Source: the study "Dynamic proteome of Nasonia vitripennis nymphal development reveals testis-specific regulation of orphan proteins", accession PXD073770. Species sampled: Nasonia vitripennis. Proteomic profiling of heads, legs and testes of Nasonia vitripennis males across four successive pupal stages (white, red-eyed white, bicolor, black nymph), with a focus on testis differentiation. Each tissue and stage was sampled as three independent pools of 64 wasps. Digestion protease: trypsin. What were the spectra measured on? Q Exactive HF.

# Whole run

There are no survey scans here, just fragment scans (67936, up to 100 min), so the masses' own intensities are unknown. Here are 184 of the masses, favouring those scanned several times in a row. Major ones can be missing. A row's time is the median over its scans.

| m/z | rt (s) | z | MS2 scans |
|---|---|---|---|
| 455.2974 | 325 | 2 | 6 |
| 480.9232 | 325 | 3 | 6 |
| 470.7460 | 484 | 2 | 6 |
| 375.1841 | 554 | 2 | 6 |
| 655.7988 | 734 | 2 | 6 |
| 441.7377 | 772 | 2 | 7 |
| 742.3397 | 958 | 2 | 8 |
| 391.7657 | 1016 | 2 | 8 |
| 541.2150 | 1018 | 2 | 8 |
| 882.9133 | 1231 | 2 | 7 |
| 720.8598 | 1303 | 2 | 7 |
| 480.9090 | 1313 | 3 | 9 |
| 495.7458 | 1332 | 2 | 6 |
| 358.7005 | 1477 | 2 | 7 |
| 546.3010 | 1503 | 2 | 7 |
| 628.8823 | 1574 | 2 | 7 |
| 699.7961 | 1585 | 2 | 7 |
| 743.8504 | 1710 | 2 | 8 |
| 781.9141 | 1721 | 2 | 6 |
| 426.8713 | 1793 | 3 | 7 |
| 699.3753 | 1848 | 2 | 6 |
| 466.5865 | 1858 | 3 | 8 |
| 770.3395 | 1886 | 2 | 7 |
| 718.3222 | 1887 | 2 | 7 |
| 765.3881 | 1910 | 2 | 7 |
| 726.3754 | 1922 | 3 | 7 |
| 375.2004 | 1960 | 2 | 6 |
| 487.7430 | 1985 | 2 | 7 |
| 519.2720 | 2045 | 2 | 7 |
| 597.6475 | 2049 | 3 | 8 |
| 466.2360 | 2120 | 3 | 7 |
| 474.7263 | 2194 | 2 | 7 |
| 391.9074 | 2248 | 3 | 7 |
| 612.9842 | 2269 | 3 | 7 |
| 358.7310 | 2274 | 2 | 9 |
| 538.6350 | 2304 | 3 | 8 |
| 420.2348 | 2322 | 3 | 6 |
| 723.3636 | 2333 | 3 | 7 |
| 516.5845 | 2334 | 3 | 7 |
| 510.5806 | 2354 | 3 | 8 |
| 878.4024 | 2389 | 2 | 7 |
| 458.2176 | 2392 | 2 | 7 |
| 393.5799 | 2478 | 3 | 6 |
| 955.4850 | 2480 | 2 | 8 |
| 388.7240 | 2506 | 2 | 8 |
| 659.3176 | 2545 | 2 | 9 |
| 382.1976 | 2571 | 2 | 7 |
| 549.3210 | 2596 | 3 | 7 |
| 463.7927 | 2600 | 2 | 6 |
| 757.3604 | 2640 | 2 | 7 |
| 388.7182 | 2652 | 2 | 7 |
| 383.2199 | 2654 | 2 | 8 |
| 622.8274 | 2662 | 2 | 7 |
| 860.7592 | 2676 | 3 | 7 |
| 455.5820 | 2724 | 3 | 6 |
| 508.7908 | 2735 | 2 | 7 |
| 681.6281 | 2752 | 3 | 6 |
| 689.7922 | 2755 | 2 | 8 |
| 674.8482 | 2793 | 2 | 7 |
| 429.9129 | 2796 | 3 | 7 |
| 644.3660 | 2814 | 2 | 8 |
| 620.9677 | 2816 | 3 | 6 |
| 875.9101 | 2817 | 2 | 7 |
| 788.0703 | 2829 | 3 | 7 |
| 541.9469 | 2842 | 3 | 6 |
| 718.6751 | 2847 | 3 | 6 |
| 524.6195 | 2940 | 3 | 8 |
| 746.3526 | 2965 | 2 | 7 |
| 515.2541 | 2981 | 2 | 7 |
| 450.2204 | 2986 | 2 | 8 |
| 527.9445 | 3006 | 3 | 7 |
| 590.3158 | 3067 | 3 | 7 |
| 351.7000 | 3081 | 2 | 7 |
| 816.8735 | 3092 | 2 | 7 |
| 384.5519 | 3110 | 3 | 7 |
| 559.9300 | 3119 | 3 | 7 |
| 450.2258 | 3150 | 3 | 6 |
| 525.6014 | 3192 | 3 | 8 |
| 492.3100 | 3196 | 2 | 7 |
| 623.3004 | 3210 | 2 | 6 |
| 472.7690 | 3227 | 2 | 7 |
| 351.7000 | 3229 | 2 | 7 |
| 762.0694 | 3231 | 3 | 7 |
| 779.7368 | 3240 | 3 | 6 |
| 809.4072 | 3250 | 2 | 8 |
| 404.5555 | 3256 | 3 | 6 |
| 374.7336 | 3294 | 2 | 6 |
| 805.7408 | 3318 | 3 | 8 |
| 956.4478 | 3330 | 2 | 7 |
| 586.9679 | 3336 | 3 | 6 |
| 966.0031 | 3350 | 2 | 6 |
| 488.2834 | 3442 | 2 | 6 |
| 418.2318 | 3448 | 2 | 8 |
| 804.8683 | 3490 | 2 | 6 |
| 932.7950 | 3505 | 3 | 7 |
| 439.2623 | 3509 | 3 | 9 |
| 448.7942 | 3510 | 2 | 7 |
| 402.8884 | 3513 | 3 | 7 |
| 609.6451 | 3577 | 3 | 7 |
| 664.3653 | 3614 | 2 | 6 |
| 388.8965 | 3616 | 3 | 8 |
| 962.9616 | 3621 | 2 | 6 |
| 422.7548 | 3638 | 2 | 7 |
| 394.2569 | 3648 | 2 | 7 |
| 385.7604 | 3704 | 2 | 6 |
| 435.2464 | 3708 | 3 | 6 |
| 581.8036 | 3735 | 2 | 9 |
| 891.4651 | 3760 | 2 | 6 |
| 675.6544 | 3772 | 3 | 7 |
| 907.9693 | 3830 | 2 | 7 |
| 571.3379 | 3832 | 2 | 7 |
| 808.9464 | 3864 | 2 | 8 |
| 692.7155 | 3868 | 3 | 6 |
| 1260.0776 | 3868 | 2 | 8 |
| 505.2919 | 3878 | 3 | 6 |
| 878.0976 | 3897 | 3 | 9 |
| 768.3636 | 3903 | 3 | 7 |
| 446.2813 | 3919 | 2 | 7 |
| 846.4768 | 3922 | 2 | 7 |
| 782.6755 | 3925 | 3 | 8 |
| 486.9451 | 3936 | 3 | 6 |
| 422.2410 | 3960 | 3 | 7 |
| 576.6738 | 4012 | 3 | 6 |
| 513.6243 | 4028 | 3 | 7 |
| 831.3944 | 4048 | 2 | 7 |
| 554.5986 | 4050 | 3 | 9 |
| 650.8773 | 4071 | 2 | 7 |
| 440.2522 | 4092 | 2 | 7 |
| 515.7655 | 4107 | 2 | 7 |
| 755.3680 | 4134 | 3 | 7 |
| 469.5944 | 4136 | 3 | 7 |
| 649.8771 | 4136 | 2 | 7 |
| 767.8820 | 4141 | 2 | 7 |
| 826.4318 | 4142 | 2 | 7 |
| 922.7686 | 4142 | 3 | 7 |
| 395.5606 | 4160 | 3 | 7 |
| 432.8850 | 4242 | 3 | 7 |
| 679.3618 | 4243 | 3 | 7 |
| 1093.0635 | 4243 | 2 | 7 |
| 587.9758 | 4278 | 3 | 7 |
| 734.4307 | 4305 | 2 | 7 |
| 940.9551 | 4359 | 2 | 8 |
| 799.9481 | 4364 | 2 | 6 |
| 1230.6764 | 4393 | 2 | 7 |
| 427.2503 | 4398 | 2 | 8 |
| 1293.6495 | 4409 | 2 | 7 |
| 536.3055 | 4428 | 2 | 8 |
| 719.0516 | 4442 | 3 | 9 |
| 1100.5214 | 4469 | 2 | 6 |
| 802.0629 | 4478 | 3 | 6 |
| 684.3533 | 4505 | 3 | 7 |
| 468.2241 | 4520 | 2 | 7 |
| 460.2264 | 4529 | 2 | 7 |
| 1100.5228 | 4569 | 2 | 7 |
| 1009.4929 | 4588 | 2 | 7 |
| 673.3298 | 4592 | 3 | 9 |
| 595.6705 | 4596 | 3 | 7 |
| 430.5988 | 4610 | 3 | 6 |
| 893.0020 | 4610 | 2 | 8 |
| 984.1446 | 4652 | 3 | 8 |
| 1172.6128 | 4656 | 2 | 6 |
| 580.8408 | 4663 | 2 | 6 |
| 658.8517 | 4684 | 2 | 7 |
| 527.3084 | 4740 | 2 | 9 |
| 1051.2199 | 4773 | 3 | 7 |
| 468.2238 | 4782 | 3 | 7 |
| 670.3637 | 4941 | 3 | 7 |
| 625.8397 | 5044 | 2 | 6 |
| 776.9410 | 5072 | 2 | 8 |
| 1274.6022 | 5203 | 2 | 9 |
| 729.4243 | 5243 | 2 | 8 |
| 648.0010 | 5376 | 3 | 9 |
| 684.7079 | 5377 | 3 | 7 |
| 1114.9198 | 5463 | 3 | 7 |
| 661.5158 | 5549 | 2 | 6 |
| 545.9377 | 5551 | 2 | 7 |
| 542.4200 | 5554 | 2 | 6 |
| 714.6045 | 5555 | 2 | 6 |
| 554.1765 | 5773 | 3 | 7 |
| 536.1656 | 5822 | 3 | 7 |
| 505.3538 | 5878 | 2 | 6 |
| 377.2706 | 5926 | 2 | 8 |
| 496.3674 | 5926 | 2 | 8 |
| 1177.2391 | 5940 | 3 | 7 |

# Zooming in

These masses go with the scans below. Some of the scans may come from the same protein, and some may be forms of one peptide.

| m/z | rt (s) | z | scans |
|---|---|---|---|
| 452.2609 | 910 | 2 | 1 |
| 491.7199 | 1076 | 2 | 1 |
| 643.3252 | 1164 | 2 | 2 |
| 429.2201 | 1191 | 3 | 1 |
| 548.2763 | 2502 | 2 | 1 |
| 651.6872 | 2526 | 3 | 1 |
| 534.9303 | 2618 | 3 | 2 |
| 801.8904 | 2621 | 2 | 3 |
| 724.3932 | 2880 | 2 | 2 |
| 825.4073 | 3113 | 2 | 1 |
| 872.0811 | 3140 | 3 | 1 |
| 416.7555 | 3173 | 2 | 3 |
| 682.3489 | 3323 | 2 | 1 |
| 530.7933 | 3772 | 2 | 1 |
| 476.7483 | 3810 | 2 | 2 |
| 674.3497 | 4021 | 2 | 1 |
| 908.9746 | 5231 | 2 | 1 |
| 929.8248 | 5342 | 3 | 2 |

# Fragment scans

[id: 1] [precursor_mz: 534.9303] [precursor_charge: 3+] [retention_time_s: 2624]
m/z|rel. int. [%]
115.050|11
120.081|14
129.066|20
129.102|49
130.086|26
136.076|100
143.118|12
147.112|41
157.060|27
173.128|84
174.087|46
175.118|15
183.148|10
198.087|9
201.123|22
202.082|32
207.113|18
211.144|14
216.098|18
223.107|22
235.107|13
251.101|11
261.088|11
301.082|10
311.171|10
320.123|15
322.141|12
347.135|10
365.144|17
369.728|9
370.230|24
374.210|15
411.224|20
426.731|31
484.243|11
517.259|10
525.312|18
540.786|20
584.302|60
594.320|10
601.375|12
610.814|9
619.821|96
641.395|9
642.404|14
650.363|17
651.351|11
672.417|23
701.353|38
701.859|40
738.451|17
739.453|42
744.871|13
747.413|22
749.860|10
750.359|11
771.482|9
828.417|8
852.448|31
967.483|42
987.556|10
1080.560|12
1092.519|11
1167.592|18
Peaks accounted for:
mz,ion
147.112,y1 +K
411.224,y3 +TY
852.448,y7
426.731,y7 2+
967.483,y8 +D
484.243,y8 2+
1080.560,y9 +I
540.786,y9 2+
1167.592,y10 +S
584.302,y10 2+
619.821,y11 2+ +A
701.353,y12 2+ +Y
744.871,y13 2+ +S
202.082,b2 +NS
365.144,b3 +Y
129.102,y1-H2O
130.086,y1-NH3
610.814,y11-H2O 2+
347.135,b3-H2O
174.087,a2
207.113,YA-CO internal
223.107,SY-CO internal
235.107,YA internal
251.101,SY internal
322.141,SYA internal
136.076,imm Y
701.859,y12 2+ iso1
Peptide: NSYASIDGIRDTYK
P(correct): 99%
Source protein: Uncharacterized protein (100118179, A0A7M7G8H8)
Further peaks fit a co-eluting peptide: SLTNAESEVAALNRK (3+, m/z 534.95): b2 201.123, y5 601.375, y6 672.417, y7 771.482, y9 987.556

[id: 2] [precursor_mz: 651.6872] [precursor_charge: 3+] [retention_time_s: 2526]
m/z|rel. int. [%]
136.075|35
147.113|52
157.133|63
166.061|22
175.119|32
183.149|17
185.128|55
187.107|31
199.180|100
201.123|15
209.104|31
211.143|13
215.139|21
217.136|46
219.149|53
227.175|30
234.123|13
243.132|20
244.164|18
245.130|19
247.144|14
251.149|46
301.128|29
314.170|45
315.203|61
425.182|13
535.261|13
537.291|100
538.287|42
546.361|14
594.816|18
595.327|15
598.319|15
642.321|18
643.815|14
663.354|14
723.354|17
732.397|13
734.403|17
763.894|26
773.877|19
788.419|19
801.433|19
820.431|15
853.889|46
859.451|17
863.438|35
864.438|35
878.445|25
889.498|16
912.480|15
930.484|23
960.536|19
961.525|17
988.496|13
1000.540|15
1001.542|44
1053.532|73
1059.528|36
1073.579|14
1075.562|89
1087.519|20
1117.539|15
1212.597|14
Peaks accounted for:
mz,ion
147.113,y1 +K
315.203,y3 +PA
598.319,y6 +PAD
912.480,y9 +GEK
763.894,y14 2+
820.431,y15 2+ +I
185.128,b2 +AL
314.170,b3 +E
201.123,y2-NH3
642.321,y12-H2O 2+
859.451,b16-H2O 2+
157.133,a2
Peptide: ALEIPKM[+15.9949]LEGEKPADPAK
P(correct): 90%
Source protein: Uncharacterized protein (100118179, A0A7M7G8H8)

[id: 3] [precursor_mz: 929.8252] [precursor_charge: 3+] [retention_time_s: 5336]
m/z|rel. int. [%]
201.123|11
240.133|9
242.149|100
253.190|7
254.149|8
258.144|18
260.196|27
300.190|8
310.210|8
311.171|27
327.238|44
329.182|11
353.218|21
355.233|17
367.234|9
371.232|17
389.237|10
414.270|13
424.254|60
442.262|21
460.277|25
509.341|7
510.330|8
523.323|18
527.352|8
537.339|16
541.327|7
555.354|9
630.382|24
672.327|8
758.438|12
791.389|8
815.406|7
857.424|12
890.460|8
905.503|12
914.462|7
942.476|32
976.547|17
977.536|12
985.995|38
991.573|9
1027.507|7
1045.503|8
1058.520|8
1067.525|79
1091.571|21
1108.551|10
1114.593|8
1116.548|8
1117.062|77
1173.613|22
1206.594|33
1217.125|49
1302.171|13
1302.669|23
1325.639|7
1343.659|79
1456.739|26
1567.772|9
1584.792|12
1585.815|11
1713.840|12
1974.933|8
Peaks accounted for:
mz,ion
260.196,y2 +LK
389.237,y3 +E
460.277,y4 +A
630.382,y6 +GL
758.438,y7 +Q
905.503,y8 +F
976.547,y9 +A
1091.571,y10 +D
1206.594,y11 +D
1343.659,y12 +H
672.327,y12 2+
1456.739,y13 +I
1584.792,y14 +Q
1713.840,y15 +E
857.424,y15 2+
942.476,y17 2+ +GL
985.995,y18 2+ +S
1067.525,y19 2+ +Y
1117.062,y20 2+ +V
1173.613,y21 2+ +I
1217.125,y22 2+ +S
1302.171,y24 2+ +GL
242.149,b3 +ALG
355.233,b4 +L
442.262,b5 +S
555.354,b6 +I
371.232,y3-H2O
1325.639,y12-H2O
1567.772,y14-NH3
1058.520,y19-H2O 2+
1108.551,y20-NH3 2+
424.254,b5-H2O
537.339,b6-H2O
327.238,a4
414.270,a5
527.352,a6
201.123,LS internal
240.133,GLS-H2O internal
258.144,GLS internal
300.190,SIV internal
1302.669,y24 2+ iso1
Peptide: ALGLSIVYSGLEQIHDDAFQGLAELK
P(correct): 99%
Source protein: Uncharacterized protein (100118179, A0A7M7G8H8)

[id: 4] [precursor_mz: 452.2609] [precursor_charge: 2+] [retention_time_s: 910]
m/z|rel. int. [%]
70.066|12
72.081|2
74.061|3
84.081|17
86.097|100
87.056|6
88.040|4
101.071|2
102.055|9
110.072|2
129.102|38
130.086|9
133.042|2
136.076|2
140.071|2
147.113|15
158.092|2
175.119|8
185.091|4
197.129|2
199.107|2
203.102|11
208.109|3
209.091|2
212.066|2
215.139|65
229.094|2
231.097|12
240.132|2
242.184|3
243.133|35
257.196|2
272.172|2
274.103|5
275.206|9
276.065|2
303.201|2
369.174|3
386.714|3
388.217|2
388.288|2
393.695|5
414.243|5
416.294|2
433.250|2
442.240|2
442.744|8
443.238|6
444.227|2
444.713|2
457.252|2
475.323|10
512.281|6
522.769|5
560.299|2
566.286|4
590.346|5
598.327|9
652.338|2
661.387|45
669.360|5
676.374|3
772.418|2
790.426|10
Peaks accounted for:
mz,ion
147.113,y1 +K
275.206,y2 +K
388.288,y3 +L
475.323,y4 +S
590.346,y5 +D
661.387,y6 +A
790.426,y7 +E
243.133,b2 +LE
129.102,y1-H2O
130.086,y1-NH3
257.196,y2-H2O
772.418,y7-H2O
386.714,y7-H2O 2+
215.139,a2
242.184,LK internal
274.103,ADS internal
84.081,imm K-NH3
86.097,imm L/I
88.040,imm D
102.055,imm E
Peptide: LEADSLKK
P(correct): 99%
Source protein: Uncharacterized protein (100118179, A0A7M7G8H8)

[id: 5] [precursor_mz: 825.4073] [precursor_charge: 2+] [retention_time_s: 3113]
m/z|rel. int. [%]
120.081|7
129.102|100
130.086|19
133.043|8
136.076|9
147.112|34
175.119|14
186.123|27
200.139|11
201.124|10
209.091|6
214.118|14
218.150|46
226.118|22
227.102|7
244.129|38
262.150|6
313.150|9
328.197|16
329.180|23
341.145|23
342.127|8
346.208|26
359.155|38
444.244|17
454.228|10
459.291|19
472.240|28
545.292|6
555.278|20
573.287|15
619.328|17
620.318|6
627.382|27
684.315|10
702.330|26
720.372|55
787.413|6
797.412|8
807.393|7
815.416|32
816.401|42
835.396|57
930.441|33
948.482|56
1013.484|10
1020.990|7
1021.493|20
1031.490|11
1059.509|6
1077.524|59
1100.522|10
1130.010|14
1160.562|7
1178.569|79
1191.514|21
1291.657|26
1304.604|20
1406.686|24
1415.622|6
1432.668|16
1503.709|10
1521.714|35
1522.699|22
Peaks accounted for:
mz,ion
147.112,y1 +K
218.150,y2 +A
346.208,y3 +Q
459.291,y4 +L
619.328,y5 +C[+57.0215]
720.372,y6 +T
835.396,y7 +D
948.482,y8 +L
1077.524,y9 +E
1178.569,y10 +T
1291.657,y11 +L
1406.686,y12 +D
1521.714,y13 +D
244.129,b2 +KD
359.155,b3 +D
472.240,b4 +L
573.287,b5 +T
702.330,b6 +E
815.416,b7 +L
930.441,b8 +D
1031.490,b9 +T
1191.514,b10 +C[+57.0215]
1304.604,b11 +L
1432.668,b12 +Q
1503.709,b13 +A
129.102,y1-H2O
130.086,y1-NH3
200.139,y2-H2O
201.124,y2-NH3
328.197,y3-H2O
329.180,y3-NH3
1059.509,y9-H2O
1160.562,y10-H2O
226.118,b2-H2O
227.102,b2-NH3
341.145,b3-H2O
342.127,b3-NH3
454.228,b4-H2O
555.278,b5-H2O
684.315,b6-H2O
797.412,b7-H2O
1013.484,b9-H2O
1415.622,b12-NH3
444.244,a4
545.292,a5
816.401,parent-H2O 2+
133.043,imm C(cam)
Peptide: KDDLTELDTC[+57.0215]LQAK
P(correct): 99%
Source protein: Uncharacterized protein (100118179, A0A7M7G8H8)

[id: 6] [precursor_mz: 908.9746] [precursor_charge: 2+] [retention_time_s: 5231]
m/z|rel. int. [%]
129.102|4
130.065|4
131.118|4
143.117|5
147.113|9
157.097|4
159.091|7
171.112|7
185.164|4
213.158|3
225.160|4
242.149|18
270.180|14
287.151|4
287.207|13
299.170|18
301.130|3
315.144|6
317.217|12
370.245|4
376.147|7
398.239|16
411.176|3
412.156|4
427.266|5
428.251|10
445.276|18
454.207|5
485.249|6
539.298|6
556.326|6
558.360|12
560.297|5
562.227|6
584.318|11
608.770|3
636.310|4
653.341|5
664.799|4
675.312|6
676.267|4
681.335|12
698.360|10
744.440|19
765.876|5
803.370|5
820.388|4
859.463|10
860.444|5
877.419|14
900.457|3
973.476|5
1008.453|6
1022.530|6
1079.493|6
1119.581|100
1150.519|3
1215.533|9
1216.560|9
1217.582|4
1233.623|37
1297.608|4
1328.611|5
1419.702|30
Peaks accounted for:
mz,ion
147.113,y1 +K
317.217,y3 +GI
445.276,y4 +Q
558.360,y5 +I
744.440,y6 +W
859.463,y7 +D
1022.530,y8 +Y
1119.581,y9 +P
560.297,y9 2+
1233.623,y10 +N
1419.702,y11 +W
157.097,b2 +VG
270.180,b3 +L
398.239,b4 +Q
584.318,b5 +W
698.360,b6 +N
427.266,y4-H2O
428.251,y4-NH3
765.876,y12-NH3 2+
681.335,b6-NH3
129.102,a2
370.245,a4
556.326,a5
900.457,parent-NH3 2+
143.117,GL-CO internal
171.112,GL internal
242.149,LQ internal
287.151,QW-CO internal
299.170,GLQ internal
301.130,WN internal
315.144,QW internal
376.147,PYD internal
485.249,GLQW internal
562.227,PYDW internal
675.312,PYDWI internal
803.370,PYDWIQ internal
159.091,imm W
Peptide: VGLQWNPYDWIQGIK
P(correct): 99%
Source protein: Uncharacterized protein (100118179, A0A7M7G8H8)
Further peaks fit a co-eluting peptide: SVLDSHEDNFAIVFAAMGVNMETAR (3+, m/z 908.76): y8 877.419, y9 1008.453, y10 1079.493, b11 1215.533, y12 1297.608, b12 1328.611

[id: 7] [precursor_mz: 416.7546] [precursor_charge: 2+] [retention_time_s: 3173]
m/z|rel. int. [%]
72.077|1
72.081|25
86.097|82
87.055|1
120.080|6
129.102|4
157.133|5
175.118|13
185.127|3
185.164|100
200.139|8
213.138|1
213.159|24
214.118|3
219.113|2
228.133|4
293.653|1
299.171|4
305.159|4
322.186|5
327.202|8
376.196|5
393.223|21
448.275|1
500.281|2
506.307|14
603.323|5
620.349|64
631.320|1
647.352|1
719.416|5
Peaks accounted for:
mz,ion
175.118,y1 +R
322.186,y2 +F
393.223,y3 +A
506.307,y4 +I
620.349,y5 +N
719.416,y6 +V
213.159,b2 +LV
327.202,b3 +N
305.159,y2-NH3
376.196,y3-NH3
603.323,y5-NH3
185.164,a2
157.133,IA-CO internal
185.127,IA internal
200.139,NI-CO internal
214.118,VN internal
219.113,AF internal
228.133,NI internal
299.171,NIA internal
72.081,imm V
86.097,imm L/I
87.055,imm N
120.080,imm F
Peptide: LVNIAFR
P(correct): 99%
Source protein: Uncharacterized protein (100118179, A0A7M7G8H8)

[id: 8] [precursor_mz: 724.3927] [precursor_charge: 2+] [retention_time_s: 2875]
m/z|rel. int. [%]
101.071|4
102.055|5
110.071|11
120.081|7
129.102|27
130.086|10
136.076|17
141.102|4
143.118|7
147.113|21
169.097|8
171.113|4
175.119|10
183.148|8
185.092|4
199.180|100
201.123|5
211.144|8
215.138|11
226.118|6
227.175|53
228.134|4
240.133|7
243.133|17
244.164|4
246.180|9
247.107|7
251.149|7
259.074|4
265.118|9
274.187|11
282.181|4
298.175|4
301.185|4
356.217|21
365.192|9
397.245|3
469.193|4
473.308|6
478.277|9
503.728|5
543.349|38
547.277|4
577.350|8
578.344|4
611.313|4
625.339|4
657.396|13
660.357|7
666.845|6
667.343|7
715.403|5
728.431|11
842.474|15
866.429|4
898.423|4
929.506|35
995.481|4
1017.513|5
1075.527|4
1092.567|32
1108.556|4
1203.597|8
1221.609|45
Peaks accounted for:
mz,ion
147.113,y1 +K
246.180,y2 +V
543.349,y5 +PSL
657.396,y6 +N
728.431,y7 +A
842.474,y8 +N
929.506,y9 +S
1092.567,y10 +Y
1221.609,y11 +E
611.313,y11 2+
227.175,b2 +II
356.217,b3 +E
129.102,y1-H2O
130.086,y1-NH3
1203.597,y11-H2O
199.180,a2
185.092,PS internal
201.123,SL internal
215.138,IE-CO internal
243.133,IE internal
298.175,PSL internal
397.245,PSLV internal
102.055,imm E
136.076,imm Y
Peptide: IIEYSNANPSLVK
P(correct): 99%
Source protein: Uncharacterized protein (100118179, A0A7M7G8H8)

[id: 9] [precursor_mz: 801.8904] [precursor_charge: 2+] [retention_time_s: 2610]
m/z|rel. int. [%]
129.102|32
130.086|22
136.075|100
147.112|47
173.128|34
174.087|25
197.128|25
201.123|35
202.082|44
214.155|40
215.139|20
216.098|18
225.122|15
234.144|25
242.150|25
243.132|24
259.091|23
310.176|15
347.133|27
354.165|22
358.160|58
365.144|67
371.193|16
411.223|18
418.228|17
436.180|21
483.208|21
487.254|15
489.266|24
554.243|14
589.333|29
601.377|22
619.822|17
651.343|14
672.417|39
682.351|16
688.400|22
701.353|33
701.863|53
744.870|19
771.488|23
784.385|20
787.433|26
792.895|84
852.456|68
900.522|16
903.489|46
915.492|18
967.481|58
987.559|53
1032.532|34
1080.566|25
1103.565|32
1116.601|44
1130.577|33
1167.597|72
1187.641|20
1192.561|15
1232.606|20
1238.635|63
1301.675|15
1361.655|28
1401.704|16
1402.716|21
The same neutral mass as scan 1, in a different charge state and at about the same time. The peaks in common include that scan's y3, y7, y8, y9, y10, y11 2+, y12 2+ and y13 2+.
Peaks accounted for:
mz,ion
147.112,y1 +K
310.176,y2 +Y
411.223,y3 +T
682.351,y5 +RD
852.456,y7 +GI
967.481,y8 +D
1080.566,y9 +I
1167.597,y10 +S
1238.635,y11 +A
619.822,y11 2+
1401.704,y12 +Y
701.353,y12 2+
744.870,y13 2+ +S
202.082,b2 +NS
365.144,b3 +Y
436.180,b4 +A
1192.561,b11
129.102,y1-H2O
130.086,y1-NH3
347.133,b3-H2O
174.087,a2
173.128,SI-CO internal
201.123,SI internal
136.075,imm Y
1402.716,y12 iso1
Peptide: NSYASIDGIRDTYK
P(correct): 99%
Source protein: Uncharacterized protein (100118179, A0A7M7G8H8)
Further peaks fit a co-eluting peptide: QLEEAESQVNQLSK (2+, m/z 801.90): y2 234.144, b2 242.150, b3 371.193, y5 589.333, y6 688.400, y8 903.489, y9 1032.532, y10 1103.565, y11 1232.606, y12 1361.655

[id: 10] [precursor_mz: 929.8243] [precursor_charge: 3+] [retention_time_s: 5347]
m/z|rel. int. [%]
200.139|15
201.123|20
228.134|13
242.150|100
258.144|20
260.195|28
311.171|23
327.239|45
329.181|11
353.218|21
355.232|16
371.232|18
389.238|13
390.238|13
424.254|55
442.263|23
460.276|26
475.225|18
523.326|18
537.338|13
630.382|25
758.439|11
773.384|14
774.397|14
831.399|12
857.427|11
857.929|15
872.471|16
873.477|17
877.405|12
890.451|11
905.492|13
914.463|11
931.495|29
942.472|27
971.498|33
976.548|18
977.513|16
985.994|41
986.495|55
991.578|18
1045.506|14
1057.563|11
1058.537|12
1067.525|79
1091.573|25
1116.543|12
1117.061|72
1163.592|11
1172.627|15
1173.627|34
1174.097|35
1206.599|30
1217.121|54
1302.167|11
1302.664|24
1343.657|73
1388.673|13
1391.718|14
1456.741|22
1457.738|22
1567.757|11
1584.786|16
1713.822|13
Same precursor as scan 3 and at about the same time. Shared peaks include scan 3's y14, y15 2+, y17 2+, y18 2+, y19 2+, y20 2+, y22 2+ and y24 2+.
Peaks accounted for:
mz,ion
260.195,y2 +LK
389.238,y3 +E
460.276,y4 +A
630.382,y6 +GL
758.439,y7 +Q
976.548,y9 +AF
1091.573,y10 +D
1206.599,y11 +D
1343.657,y12 +H
1456.741,y13 +I
1584.786,y14 +Q
857.427,y15 2+ +E
942.472,y17 2+ +GL
985.994,y18 2+ +S
1067.525,y19 2+ +Y
1117.061,y20 2+ +V
1217.121,y22 2+ +SI
1302.167,y24 2+ +GL
242.150,b3 +ALG
355.232,b4 +L
442.263,b5 +S
371.232,y3-H2O
1567.757,y14-NH3
424.254,b5-H2O
537.338,b6-H2O
327.239,a4
201.123,LS internal
258.144,GLS internal
857.929,y15 2+ iso1
986.495,y18 2+ iso1
1302.664,y24 2+ iso1
1457.738,y13 iso1
Peptide: ALGLSIVYSGLEQIHDDAFQGLAELK
P(correct): 99%
Source protein: Uncharacterized protein (100118179, A0A7M7G8H8)

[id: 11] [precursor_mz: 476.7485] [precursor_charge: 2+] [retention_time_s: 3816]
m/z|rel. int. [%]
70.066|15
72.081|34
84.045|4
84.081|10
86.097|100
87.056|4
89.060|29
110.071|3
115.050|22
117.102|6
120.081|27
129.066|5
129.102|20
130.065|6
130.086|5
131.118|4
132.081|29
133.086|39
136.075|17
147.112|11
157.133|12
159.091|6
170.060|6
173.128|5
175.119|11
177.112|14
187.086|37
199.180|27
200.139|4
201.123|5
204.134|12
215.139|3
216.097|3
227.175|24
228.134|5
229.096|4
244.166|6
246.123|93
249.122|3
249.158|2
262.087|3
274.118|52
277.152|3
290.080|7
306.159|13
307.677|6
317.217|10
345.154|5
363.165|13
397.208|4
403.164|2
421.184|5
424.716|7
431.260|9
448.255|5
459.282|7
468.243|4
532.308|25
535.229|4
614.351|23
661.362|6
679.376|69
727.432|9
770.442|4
Peaks accounted for:
mz,ion
147.112,y1 +K
204.134,y2 +G
317.217,y3 +L
431.260,y4 +N
532.308,y5 +T
679.376,y6 +F
274.118,b2 +SW
421.184,b3 +F
129.102,y1-H2O
130.086,y1-NH3
661.362,y6-H2O
424.716,y7-NH3 2+
246.123,a2
200.139,NL-CO internal
216.097,TN internal
228.134,NL internal
249.122,FT internal
345.154,FTN-H2O internal
363.165,FTN internal
84.081,imm K-NH3
86.097,imm L/I
87.056,imm N
120.081,imm F
159.091,imm W
Peptide: SWFTNLGK
P(correct): 99%
Source protein: Uncharacterized protein (100118179, A0A7M7G8H8)

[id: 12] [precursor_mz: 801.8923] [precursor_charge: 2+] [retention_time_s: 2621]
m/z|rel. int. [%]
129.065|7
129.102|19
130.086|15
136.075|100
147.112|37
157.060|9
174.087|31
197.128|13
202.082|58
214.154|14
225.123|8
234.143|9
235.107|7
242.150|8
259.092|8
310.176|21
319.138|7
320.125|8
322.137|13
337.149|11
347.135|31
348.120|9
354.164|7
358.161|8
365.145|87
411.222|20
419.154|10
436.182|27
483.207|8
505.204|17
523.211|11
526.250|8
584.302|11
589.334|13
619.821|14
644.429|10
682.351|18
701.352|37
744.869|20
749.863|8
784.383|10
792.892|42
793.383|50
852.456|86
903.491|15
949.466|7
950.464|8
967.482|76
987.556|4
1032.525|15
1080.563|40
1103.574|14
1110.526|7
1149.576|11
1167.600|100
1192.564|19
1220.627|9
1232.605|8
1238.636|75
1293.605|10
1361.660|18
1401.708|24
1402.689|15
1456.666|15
Same neutral mass as scan 1, at another charge and at about the same time. The peaks in common include that scan's y7, y8, y9, y10, y10 2+, y11 2+, y12 2+ and y13 2+.
Peaks accounted for:
mz,ion
147.112,y1 +K
310.176,y2 +Y
411.222,y3 +T
526.250,y4 +D
682.351,y5 +R
852.456,y7 +GI
967.482,y8 +D
1080.563,y9 +I
1167.600,y10 +S
584.302,y10 2+
1238.636,y11 +A
619.821,y11 2+
1401.708,y12 +Y
701.352,y12 2+
744.869,y13 2+ +S
202.082,b2 +NS
365.145,b3 +Y
436.182,b4 +A
523.211,b5 +S
1192.564,b11
1293.605,b12 +T
1456.666,b13 +Y
129.102,y1-H2O
130.086,y1-NH3
949.466,y8-H2O
950.464,y8-NH3
1220.627,y11-H2O
347.135,b3-H2O
348.120,b3-NH3
419.154,b4-NH3
505.204,b5-H2O
174.087,a2
337.149,a3
792.892,parent-H2O 2+
793.383,parent-NH3 2+
235.107,YA internal
322.137,SYA internal
136.075,imm Y
Peptide: NSYASIDGIRDTYK
P(correct): 99%
Source protein: Uncharacterized protein (100118179, A0A7M7G8H8)

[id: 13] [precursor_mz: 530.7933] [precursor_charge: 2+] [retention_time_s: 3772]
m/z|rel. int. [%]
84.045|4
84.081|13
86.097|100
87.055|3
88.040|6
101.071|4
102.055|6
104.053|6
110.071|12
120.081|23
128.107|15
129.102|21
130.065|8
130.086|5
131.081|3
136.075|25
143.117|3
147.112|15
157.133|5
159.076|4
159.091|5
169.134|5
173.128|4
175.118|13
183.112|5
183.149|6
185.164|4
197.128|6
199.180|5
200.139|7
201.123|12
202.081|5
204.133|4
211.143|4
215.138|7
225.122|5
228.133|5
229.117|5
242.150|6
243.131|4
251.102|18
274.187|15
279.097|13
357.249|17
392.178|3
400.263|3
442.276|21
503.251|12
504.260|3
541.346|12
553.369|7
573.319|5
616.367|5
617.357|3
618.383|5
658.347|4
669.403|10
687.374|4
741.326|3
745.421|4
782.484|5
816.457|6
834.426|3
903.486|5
Peaks accounted for:
mz,ion
175.118,y1 +R
442.276,y4 +PIG
541.346,y5 +V
669.403,y6 +Q
782.484,y7 +L
279.097,b2 +DY
392.178,b3 +L
88.040,a1
251.102,a2
84.045,imm Q-NH3
86.097,imm L/I
101.071,imm Q
136.075,imm Y
Peptide: DYLQVPIGR
P(correct): 99%
Source protein: Actin interacting protein 3-like C-terminal domain-containing protein (A0A7M7PUL1)

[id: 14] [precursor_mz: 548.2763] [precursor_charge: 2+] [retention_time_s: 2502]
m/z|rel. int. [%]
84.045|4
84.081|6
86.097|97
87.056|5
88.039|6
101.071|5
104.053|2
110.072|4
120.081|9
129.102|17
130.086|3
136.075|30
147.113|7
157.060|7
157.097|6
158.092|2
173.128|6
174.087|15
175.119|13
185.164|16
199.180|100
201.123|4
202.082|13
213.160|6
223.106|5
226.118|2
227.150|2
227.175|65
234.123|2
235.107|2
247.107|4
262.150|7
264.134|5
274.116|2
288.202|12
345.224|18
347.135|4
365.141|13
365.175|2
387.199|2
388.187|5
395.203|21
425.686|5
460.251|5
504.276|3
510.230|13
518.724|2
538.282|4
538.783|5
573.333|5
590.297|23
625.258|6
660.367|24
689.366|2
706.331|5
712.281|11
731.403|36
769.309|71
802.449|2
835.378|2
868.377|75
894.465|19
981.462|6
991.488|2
Against scan 9, this peptide measures about 507.23 Da lighter. The peaks in common include that scan's b2 and b3. Shifted by that mass: scan 9's y5 to 175.119 (y1 here), y7 to 345.224 (y3 here), y8 to 460.251 (y4 here), y9 to 573.333 (y5 here), y10 to 660.367 (y6 here).
Peaks accounted for:
mz,ion
175.119,y1 +R
288.202,y2 +I
345.224,y3 +G
460.251,y4 +D
573.333,y5 +I
660.367,y6 +S
731.403,y7 +A
894.465,y8 +Y
202.082,b2 +NS
365.141,b3 +Y
158.092,y1-NH3
347.135,b3-H2O
87.056,a1
174.087,a2
86.097,imm L/I
88.039,imm D
136.075,imm Y
Peptide: NSYASIDGIR
P(correct): 99%
Source protein: Uncharacterized protein (100118179, A0A7M7G8H8)

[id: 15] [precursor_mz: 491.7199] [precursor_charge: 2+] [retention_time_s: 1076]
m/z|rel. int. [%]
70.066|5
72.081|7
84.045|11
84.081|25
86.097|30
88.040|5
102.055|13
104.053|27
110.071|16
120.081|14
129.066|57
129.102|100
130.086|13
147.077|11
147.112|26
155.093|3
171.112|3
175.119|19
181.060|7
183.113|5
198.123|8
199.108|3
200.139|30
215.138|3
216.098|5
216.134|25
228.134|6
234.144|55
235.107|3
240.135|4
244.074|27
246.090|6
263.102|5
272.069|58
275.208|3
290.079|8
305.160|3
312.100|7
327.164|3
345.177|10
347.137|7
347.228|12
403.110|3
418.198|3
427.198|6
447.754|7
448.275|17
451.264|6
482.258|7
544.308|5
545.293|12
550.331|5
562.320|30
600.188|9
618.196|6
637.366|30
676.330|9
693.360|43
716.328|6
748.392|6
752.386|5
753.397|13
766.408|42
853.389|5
Peaks accounted for:
mz,ion
147.112,y1 +K
234.144,y2 +S
347.228,y3 +I
448.275,y4 +T
562.320,y5 +N
693.360,y6 +M
853.389,y7 +C[+57.0215]
427.198,y7 2+
290.079,b2 +EC[+57.0215]
129.102,y1-H2O
130.086,y1-NH3
216.134,y2-H2O
544.308,y5-H2O
545.293,y5-NH3
676.330,y6-NH3
272.069,b2-H2O
403.110,b3-H2O
618.196,b5-H2O
102.055,a1
215.138,TI internal
216.098,NT internal
246.090,MN internal
347.137,MNT internal
84.045,imm E-H2O
84.081,imm K-NH3
86.097,imm L/I
104.053,imm M
Peptide: EC[+57.0215]MNTISK
P(correct): 99%
Source protein: Uncharacterized protein (100118179, A0A7M7G8H8)

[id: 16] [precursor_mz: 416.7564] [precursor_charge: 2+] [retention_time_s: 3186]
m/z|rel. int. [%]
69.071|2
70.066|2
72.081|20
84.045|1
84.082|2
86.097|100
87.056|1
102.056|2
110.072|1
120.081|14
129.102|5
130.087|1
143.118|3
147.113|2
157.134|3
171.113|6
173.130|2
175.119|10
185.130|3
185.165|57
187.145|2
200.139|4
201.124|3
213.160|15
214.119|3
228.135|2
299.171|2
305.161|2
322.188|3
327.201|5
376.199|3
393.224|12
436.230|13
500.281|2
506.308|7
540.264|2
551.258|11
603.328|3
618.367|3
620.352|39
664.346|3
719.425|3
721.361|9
Same precursor as scan 7 and at about the same time. The peaks in common include that scan's b2, b3, y1, y2, y3, y4, y5 and y6.
Peaks accounted for:
mz,ion
175.119,y1 +R
322.188,y2 +F
393.224,y3 +A
506.308,y4 +I
620.352,y5 +N
719.425,y6 +V
213.160,b2 +LV
327.201,b3 +N
305.161,y2-NH3
376.199,y3-NH3
603.328,y5-NH3
185.165,a2
157.134,IA-CO internal
185.130,IA internal
200.139,NI-CO internal
214.119,VN internal
228.135,NI internal
299.171,NIA internal
72.081,imm V
86.097,imm L/I
87.056,imm N
120.081,imm F
Peptide: LVNIAFR
P(correct): 99%
Source protein: Uncharacterized protein (100118179, A0A7M7G8H8)

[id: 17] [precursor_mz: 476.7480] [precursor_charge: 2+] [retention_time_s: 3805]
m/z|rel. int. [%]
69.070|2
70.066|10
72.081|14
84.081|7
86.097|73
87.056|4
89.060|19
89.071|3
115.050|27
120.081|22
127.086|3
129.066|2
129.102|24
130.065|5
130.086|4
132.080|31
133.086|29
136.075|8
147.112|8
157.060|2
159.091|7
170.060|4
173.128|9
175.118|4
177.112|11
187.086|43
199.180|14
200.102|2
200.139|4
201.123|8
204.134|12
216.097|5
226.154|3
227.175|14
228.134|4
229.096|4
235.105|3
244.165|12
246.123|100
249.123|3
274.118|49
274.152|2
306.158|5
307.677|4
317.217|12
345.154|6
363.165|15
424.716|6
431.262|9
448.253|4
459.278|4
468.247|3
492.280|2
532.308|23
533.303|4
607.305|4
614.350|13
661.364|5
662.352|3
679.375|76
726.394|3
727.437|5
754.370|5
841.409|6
The same precursor as scan 11 and at about the same time. The peaks in common include that scan's b2, y1, y2, y3, y4, y5 and y6.
Peaks accounted for:
mz,ion
147.112,y1 +K
204.134,y2 +G
317.217,y3 +L
431.262,y4 +N
532.308,y5 +T
679.375,y6 +F
274.118,b2 +SW
129.102,y1-H2O
130.086,y1-NH3
661.364,y6-H2O
662.352,y6-NH3
424.716,y7-NH3 2+
246.123,a2
200.139,NL-CO internal
216.097,TN internal
228.134,NL internal
249.123,FT internal
345.154,FTN-H2O internal
363.165,FTN internal
84.081,imm K-NH3
86.097,imm L/I
87.056,imm N
120.081,imm F
159.091,imm W
Peptide: SWFTNLGK
P(correct): 99%
Source protein: Uncharacterized protein (100118179, A0A7M7G8H8)

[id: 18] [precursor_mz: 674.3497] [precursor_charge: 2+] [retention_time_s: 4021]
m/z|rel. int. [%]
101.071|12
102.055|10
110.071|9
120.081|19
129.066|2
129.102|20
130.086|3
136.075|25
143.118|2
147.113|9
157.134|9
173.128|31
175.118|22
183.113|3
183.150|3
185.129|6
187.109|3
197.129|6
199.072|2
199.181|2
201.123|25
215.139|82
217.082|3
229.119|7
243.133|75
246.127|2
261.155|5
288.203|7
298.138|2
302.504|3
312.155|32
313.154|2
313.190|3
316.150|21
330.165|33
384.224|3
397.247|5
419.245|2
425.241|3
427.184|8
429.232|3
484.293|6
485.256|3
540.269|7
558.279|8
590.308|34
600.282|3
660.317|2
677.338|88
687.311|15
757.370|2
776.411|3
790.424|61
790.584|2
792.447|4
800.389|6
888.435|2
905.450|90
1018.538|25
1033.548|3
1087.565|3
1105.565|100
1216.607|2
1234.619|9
Peaks accounted for:
mz,ion
175.118,y1 +R
288.203,y2 +I
419.245,y3 +M
590.308,y5 +GN
677.338,y6 +S
790.424,y7 +L
905.450,y8 +D
1018.538,y9 +L
1105.565,y10 +S
1234.619,y11 +E
243.133,b2 +LE
330.165,b3 +S
558.279,b5 +LD
660.317,y6-NH3
888.435,y8-NH3
1087.565,y10-H2O
1216.607,y11-H2O
312.155,b3-H2O
425.241,b4-H2O
540.269,b5-H2O
215.139,a2
173.128,SL-CO internal
183.113,SL-H2O internal
199.072,ES-H2O internal
201.123,SL internal
217.082,ES internal
229.119,LD internal
298.138,SLD-H2O internal
316.150,SLD internal
429.232,SLDL internal
102.055,imm E
Peptide: LESLDLSGNMIR
P(correct): 99%
Source protein: Uncharacterized protein (100118179, A0A7M7G8H8)

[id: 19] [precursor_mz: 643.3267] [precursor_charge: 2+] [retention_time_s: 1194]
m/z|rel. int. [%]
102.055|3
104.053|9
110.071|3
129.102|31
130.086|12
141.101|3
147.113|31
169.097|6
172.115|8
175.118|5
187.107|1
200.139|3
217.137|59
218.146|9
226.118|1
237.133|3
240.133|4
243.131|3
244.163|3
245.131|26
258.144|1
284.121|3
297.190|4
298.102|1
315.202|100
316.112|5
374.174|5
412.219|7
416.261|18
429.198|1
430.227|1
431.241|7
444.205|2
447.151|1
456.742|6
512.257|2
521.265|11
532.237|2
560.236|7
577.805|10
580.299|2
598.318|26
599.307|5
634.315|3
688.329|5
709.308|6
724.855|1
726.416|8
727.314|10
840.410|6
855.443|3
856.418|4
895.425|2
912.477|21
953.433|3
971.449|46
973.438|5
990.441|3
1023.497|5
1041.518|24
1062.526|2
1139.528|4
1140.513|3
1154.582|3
Compared with scan 2, this peptide measures about 667.40 Da lighter. Recurring here: scan 2's y1, y3, y6 and y9.
Peaks accounted for:
mz,ion
147.113,y1 +K
218.146,y2 +A
315.202,y3 +P
430.227,y4 +D
598.318,y6 +PA
726.416,y7 +K
855.443,y8 +E
912.477,y9 +G
456.742,y9 2+
1041.518,y10 +E
521.265,y10 2+
577.805,y11 2+ +L
245.131,b2 +ML
374.174,b3 +E
560.236,b5 +GE
688.329,b6 +K
856.418,b8 +PA
971.449,b9 +D
1139.528,b11 +PA
129.102,y1-H2O
130.086,y1-NH3
200.139,y2-H2O
297.190,y3-H2O
412.219,y4-H2O
1023.497,y10-H2O
512.257,y10-H2O 2+
953.433,b9-H2O
217.137,a2
634.315,parent-H2O 2+
141.101,PA-CO internal
169.097,PA internal
240.133,EK-H2O internal
243.131,LE internal
258.144,EK internal
284.121,PAD internal
298.102,EGE-H2O internal
316.112,EGE internal
429.198,LEGE internal
444.205,EGEK internal
102.055,imm E
104.053,imm M
Peptide: MLEGEKPADPAK
P(correct): 99%
Source protein: Uncharacterized protein (100118179, A0A7M7G8H8)

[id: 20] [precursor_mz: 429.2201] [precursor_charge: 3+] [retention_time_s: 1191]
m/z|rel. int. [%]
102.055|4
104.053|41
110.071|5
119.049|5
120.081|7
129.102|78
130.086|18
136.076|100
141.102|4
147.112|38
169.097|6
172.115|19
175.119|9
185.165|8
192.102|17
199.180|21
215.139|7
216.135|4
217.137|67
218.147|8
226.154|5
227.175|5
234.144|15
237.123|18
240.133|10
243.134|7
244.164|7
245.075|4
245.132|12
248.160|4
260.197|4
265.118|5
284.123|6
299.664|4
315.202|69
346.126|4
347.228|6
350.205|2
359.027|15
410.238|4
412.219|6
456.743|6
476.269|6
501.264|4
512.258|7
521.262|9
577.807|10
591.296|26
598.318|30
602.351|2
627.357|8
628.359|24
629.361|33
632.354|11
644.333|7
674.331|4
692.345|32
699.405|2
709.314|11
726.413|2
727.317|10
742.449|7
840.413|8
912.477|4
Same neutral mass as scan 19, in a different charge state and at about the same time. Shared peaks include that scan's y2, y3, y6, y7, y9, y9 2+, y10 2+ and y11 2+.
Peaks accounted for:
mz,ion
147.112,y1 +K
218.147,y2 +A
315.202,y3 +P
501.264,y5 +AD
598.318,y6 +P
299.664,y6 2+
726.413,y7 +K
912.477,y9 +GE
456.743,y9 2+
521.262,y10 2+ +E
577.807,y11 2+ +L
245.132,b2 +ML
129.102,y1-H2O
130.086,y1-NH3
412.219,y4-H2O
512.258,y10-H2O 2+
217.137,a2
284.123,PAD internal
102.055,imm E
104.053,imm M
Peptide: MLEGEKPADPAK
P(correct): 99%
Source protein: Uncharacterized protein (100118179, A0A7M7G8H8)
Further peaks fit a co-eluting peptide: YTDELSK (2+, m/z 428.21): y2 234.144, b2 265.118, y3 347.228, y4 476.269, y5 591.296, y6 692.345

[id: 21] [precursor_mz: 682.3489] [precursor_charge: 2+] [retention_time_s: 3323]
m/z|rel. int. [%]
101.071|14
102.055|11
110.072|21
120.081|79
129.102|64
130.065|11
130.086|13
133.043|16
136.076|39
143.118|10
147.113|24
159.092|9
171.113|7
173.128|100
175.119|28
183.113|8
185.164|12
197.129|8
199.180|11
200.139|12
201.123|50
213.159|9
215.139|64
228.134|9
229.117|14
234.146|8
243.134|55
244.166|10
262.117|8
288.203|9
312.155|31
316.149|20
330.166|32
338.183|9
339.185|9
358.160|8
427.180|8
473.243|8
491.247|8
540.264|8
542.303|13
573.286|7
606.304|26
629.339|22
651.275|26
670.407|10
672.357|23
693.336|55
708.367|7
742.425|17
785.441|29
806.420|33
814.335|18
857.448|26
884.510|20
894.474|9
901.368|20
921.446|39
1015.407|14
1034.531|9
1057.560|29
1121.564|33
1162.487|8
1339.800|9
Against scan 18, this peptide measures about 16.00 Da heavier. The peaks in common include scan 18's b2, b3, y1 and y2. Moved by the same mass: that scan's y5 to 606.304, y6 to 693.336, y7 to 806.420, y8 to 921.446, y9 to 1034.531.
Peaks accounted for:
mz,ion
175.119,y1 +R
288.203,y2 +I
606.304,y5 +GNM[+15.9949]
693.336,y6 +S
806.420,y7 +L
921.446,y8 +D
1034.531,y9 +L
1121.564,y10 +S
243.134,b2 +LE
330.166,b3 +S
542.303,y5-CH4SO
629.339,y6-CH4SO
742.425,y7-CH4SO
857.448,y8-CH4SO
1057.560,y10-CH4SO
312.155,b3-H2O
540.264,b5-H2O
215.139,a2
102.055,imm E
Peptide: LESLDLSGNM[+15.9949]IR
P(correct): 99%
Source protein: Uncharacterized protein (100118179, A0A7M7G8H8)
Further peaks fit a co-eluting peptide: LSDKEVLVFNSYC[+57.0215]EQSK (3+, m/z 682.67): y1 147.113, b2 201.123, y2 234.146, b3 316.149, y4 491.247, b5 573.286, y5 651.275, b6 672.357, b7 785.441, y6 814.335, b8 884.510, y7 901.368, y9 1162.487

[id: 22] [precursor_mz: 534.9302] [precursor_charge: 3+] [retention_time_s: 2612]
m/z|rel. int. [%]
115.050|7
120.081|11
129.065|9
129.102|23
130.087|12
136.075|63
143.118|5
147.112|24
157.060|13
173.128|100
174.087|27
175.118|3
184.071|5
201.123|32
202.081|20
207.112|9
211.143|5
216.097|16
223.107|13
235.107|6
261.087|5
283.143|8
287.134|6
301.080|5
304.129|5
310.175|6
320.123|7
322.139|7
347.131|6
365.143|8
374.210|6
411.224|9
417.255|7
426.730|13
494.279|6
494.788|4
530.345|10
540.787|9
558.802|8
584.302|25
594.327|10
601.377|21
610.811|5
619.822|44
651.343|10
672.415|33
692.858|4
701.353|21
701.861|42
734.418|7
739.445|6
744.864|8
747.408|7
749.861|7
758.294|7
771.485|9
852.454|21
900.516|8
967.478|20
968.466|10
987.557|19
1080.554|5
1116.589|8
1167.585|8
Same precursor as scan 1 and at about the same time. Recurring here: scan 1's y8, y9, y9 2+, y10, y10 2+, y11 2+, y12 2+ and y13 2+.
Peaks accounted for:
mz,ion
147.112,y1 +K
310.175,y2 +Y
411.224,y3 +T
852.454,y7
426.730,y7 2+
967.478,y8 +D
1080.554,y9 +I
540.787,y9 2+
1167.585,y10 +S
584.302,y10 2+
619.822,y11 2+ +A
701.353,y12 2+ +Y
744.864,y13 2+ +S
202.081,b2 +NS
365.143,b3 +Y
129.102,y1-H2O
130.087,y1-NH3
610.811,y11-H2O 2+
184.071,b2-H2O
347.131,b3-H2O
174.087,a2
304.129,SYA-H2O internal
322.139,SYA internal
136.075,imm Y
Peptide: NSYASIDGIRDTYK
P(correct): 99%
Source protein: Uncharacterized protein (100118179, A0A7M7G8H8)
Further peaks fit a co-eluting peptide: SLTNAESEVAALNRK (3+, m/z 534.95): b2 201.123, y3 417.255, y5 601.377, y6 672.415, y7 771.485, y9 987.557, y10 1116.589

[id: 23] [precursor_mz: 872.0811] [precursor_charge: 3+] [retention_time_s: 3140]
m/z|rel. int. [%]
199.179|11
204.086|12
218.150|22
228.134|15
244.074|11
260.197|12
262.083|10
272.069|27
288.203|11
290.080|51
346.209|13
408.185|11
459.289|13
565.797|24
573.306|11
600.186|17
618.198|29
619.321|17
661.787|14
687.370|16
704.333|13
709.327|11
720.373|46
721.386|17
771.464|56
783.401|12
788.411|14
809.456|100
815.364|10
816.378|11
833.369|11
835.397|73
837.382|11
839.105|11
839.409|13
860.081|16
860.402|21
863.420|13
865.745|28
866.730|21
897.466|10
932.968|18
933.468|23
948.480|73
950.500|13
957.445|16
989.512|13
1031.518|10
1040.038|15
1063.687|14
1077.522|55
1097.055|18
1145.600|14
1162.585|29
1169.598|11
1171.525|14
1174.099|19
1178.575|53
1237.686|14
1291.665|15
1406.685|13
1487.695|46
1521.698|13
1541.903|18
Peaks accounted for:
mz,ion
218.150,y2 +AK
346.209,y3 +Q
459.289,y4 +L
619.321,y5 +C[+57.0215]
720.373,y6 +T
835.397,y7 +D
948.480,y8 +L
1077.522,y9 +E
1178.575,y10 +T
1291.665,y11 +L
1406.685,y12 +D
1521.698,y13 +D
932.968,y16 2+ +SKK
989.512,y17 2+ +I
1040.038,y18 2+ +T
1097.055,y19 2+ +N
1162.585,y20 2+ +M
290.080,b2 +EC[+57.0215]
661.787,b11 2+
833.369,b14 2+ +LTE
1031.518,y18-NH3 2+
272.069,b2-H2O
618.198,b5-H2O
709.327,b12-H2O 2+
262.083,a2
865.745,parent-H2O 3+
933.468,y16 2+ iso1
Peptide: EC[+57.0215]MNTISKKDDLTELDTC[+57.0215]LQAK at M+1
P(correct): 99%
Source protein: Uncharacterized protein (100118179, A0A7M7G8H8)

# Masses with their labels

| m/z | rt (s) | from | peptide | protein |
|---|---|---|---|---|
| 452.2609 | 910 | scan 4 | LEADSLKK | Uncharacterized protein (A0A7M7G8H8) |
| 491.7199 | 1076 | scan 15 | EC[+57.0215]MNTISK | Uncharacterized protein (A0A7M7G8H8) |
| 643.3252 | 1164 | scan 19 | MLEGEKPADPAK | Uncharacterized protein (A0A7M7G8H8) |
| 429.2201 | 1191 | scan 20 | MLEGEKPADPAK | Uncharacterized protein (A0A7M7G8H8) |
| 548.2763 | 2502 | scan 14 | NSYASIDGIR | Uncharacterized protein (A0A7M7G8H8) |
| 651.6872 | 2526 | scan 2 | ALEIPKM[+15.9949]LEGEKPADPAK | Uncharacterized protein (A0A7M7G8H8) |
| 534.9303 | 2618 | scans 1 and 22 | NSYASIDGIRDTYK | Uncharacterized protein (A0A7M7G8H8) |
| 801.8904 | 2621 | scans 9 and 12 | NSYASIDGIRDTYK | Uncharacterized protein (A0A7M7G8H8) |
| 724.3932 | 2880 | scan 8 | IIEYSNANPSLVK | Uncharacterized protein (A0A7M7G8H8) |
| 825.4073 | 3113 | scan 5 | KDDLTELDTC[+57.0215]LQAK | Uncharacterized protein (A0A7M7G8H8) |
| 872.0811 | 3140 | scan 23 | EC[+57.0215]MNTISKKDDLTELDTC[+57.0215]LQAK at M+1 | Uncharacterized protein (A0A7M7G8H8) |
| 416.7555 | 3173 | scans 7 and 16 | LVNIAFR | Uncharacterized protein (A0A7M7G8H8) |
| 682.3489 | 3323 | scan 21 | LESLDLSGNM[+15.9949]IR | Uncharacterized protein (A0A7M7G8H8) |
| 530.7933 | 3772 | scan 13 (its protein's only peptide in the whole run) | DYLQVPIGR | Actin interacting protein 3-like C-terminal domain-containing protein (A0A7M7PUL1) (rests on one peptide) |
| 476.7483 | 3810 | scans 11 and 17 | SWFTNLGK | Uncharacterized protein (A0A7M7G8H8) |
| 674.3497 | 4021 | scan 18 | LESLDLSGNMIR | Uncharacterized protein (A0A7M7G8H8) |
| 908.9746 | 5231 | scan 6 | VGLQWNPYDWIQGIK | Uncharacterized protein (A0A7M7G8H8) |
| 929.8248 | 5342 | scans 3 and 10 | ALGLSIVYSGLEQIHDDAFQGLAELK | Uncharacterized protein (A0A7M7G8H8) |

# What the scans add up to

- Scans 1, 2, 3, 4, 5, 6, 7, 8, 9, 10, 11, 12, 14, 15, 16, 17, 18, 19, 20, 21, 22 and 23: 14 peptides of Uncharacterized protein (100118179, A0A7M7G8H8). These scans cover residues 66-72, 79-86, 91-116, 131-150, 191-232, 236-257 and 261-278 of its 280 residues.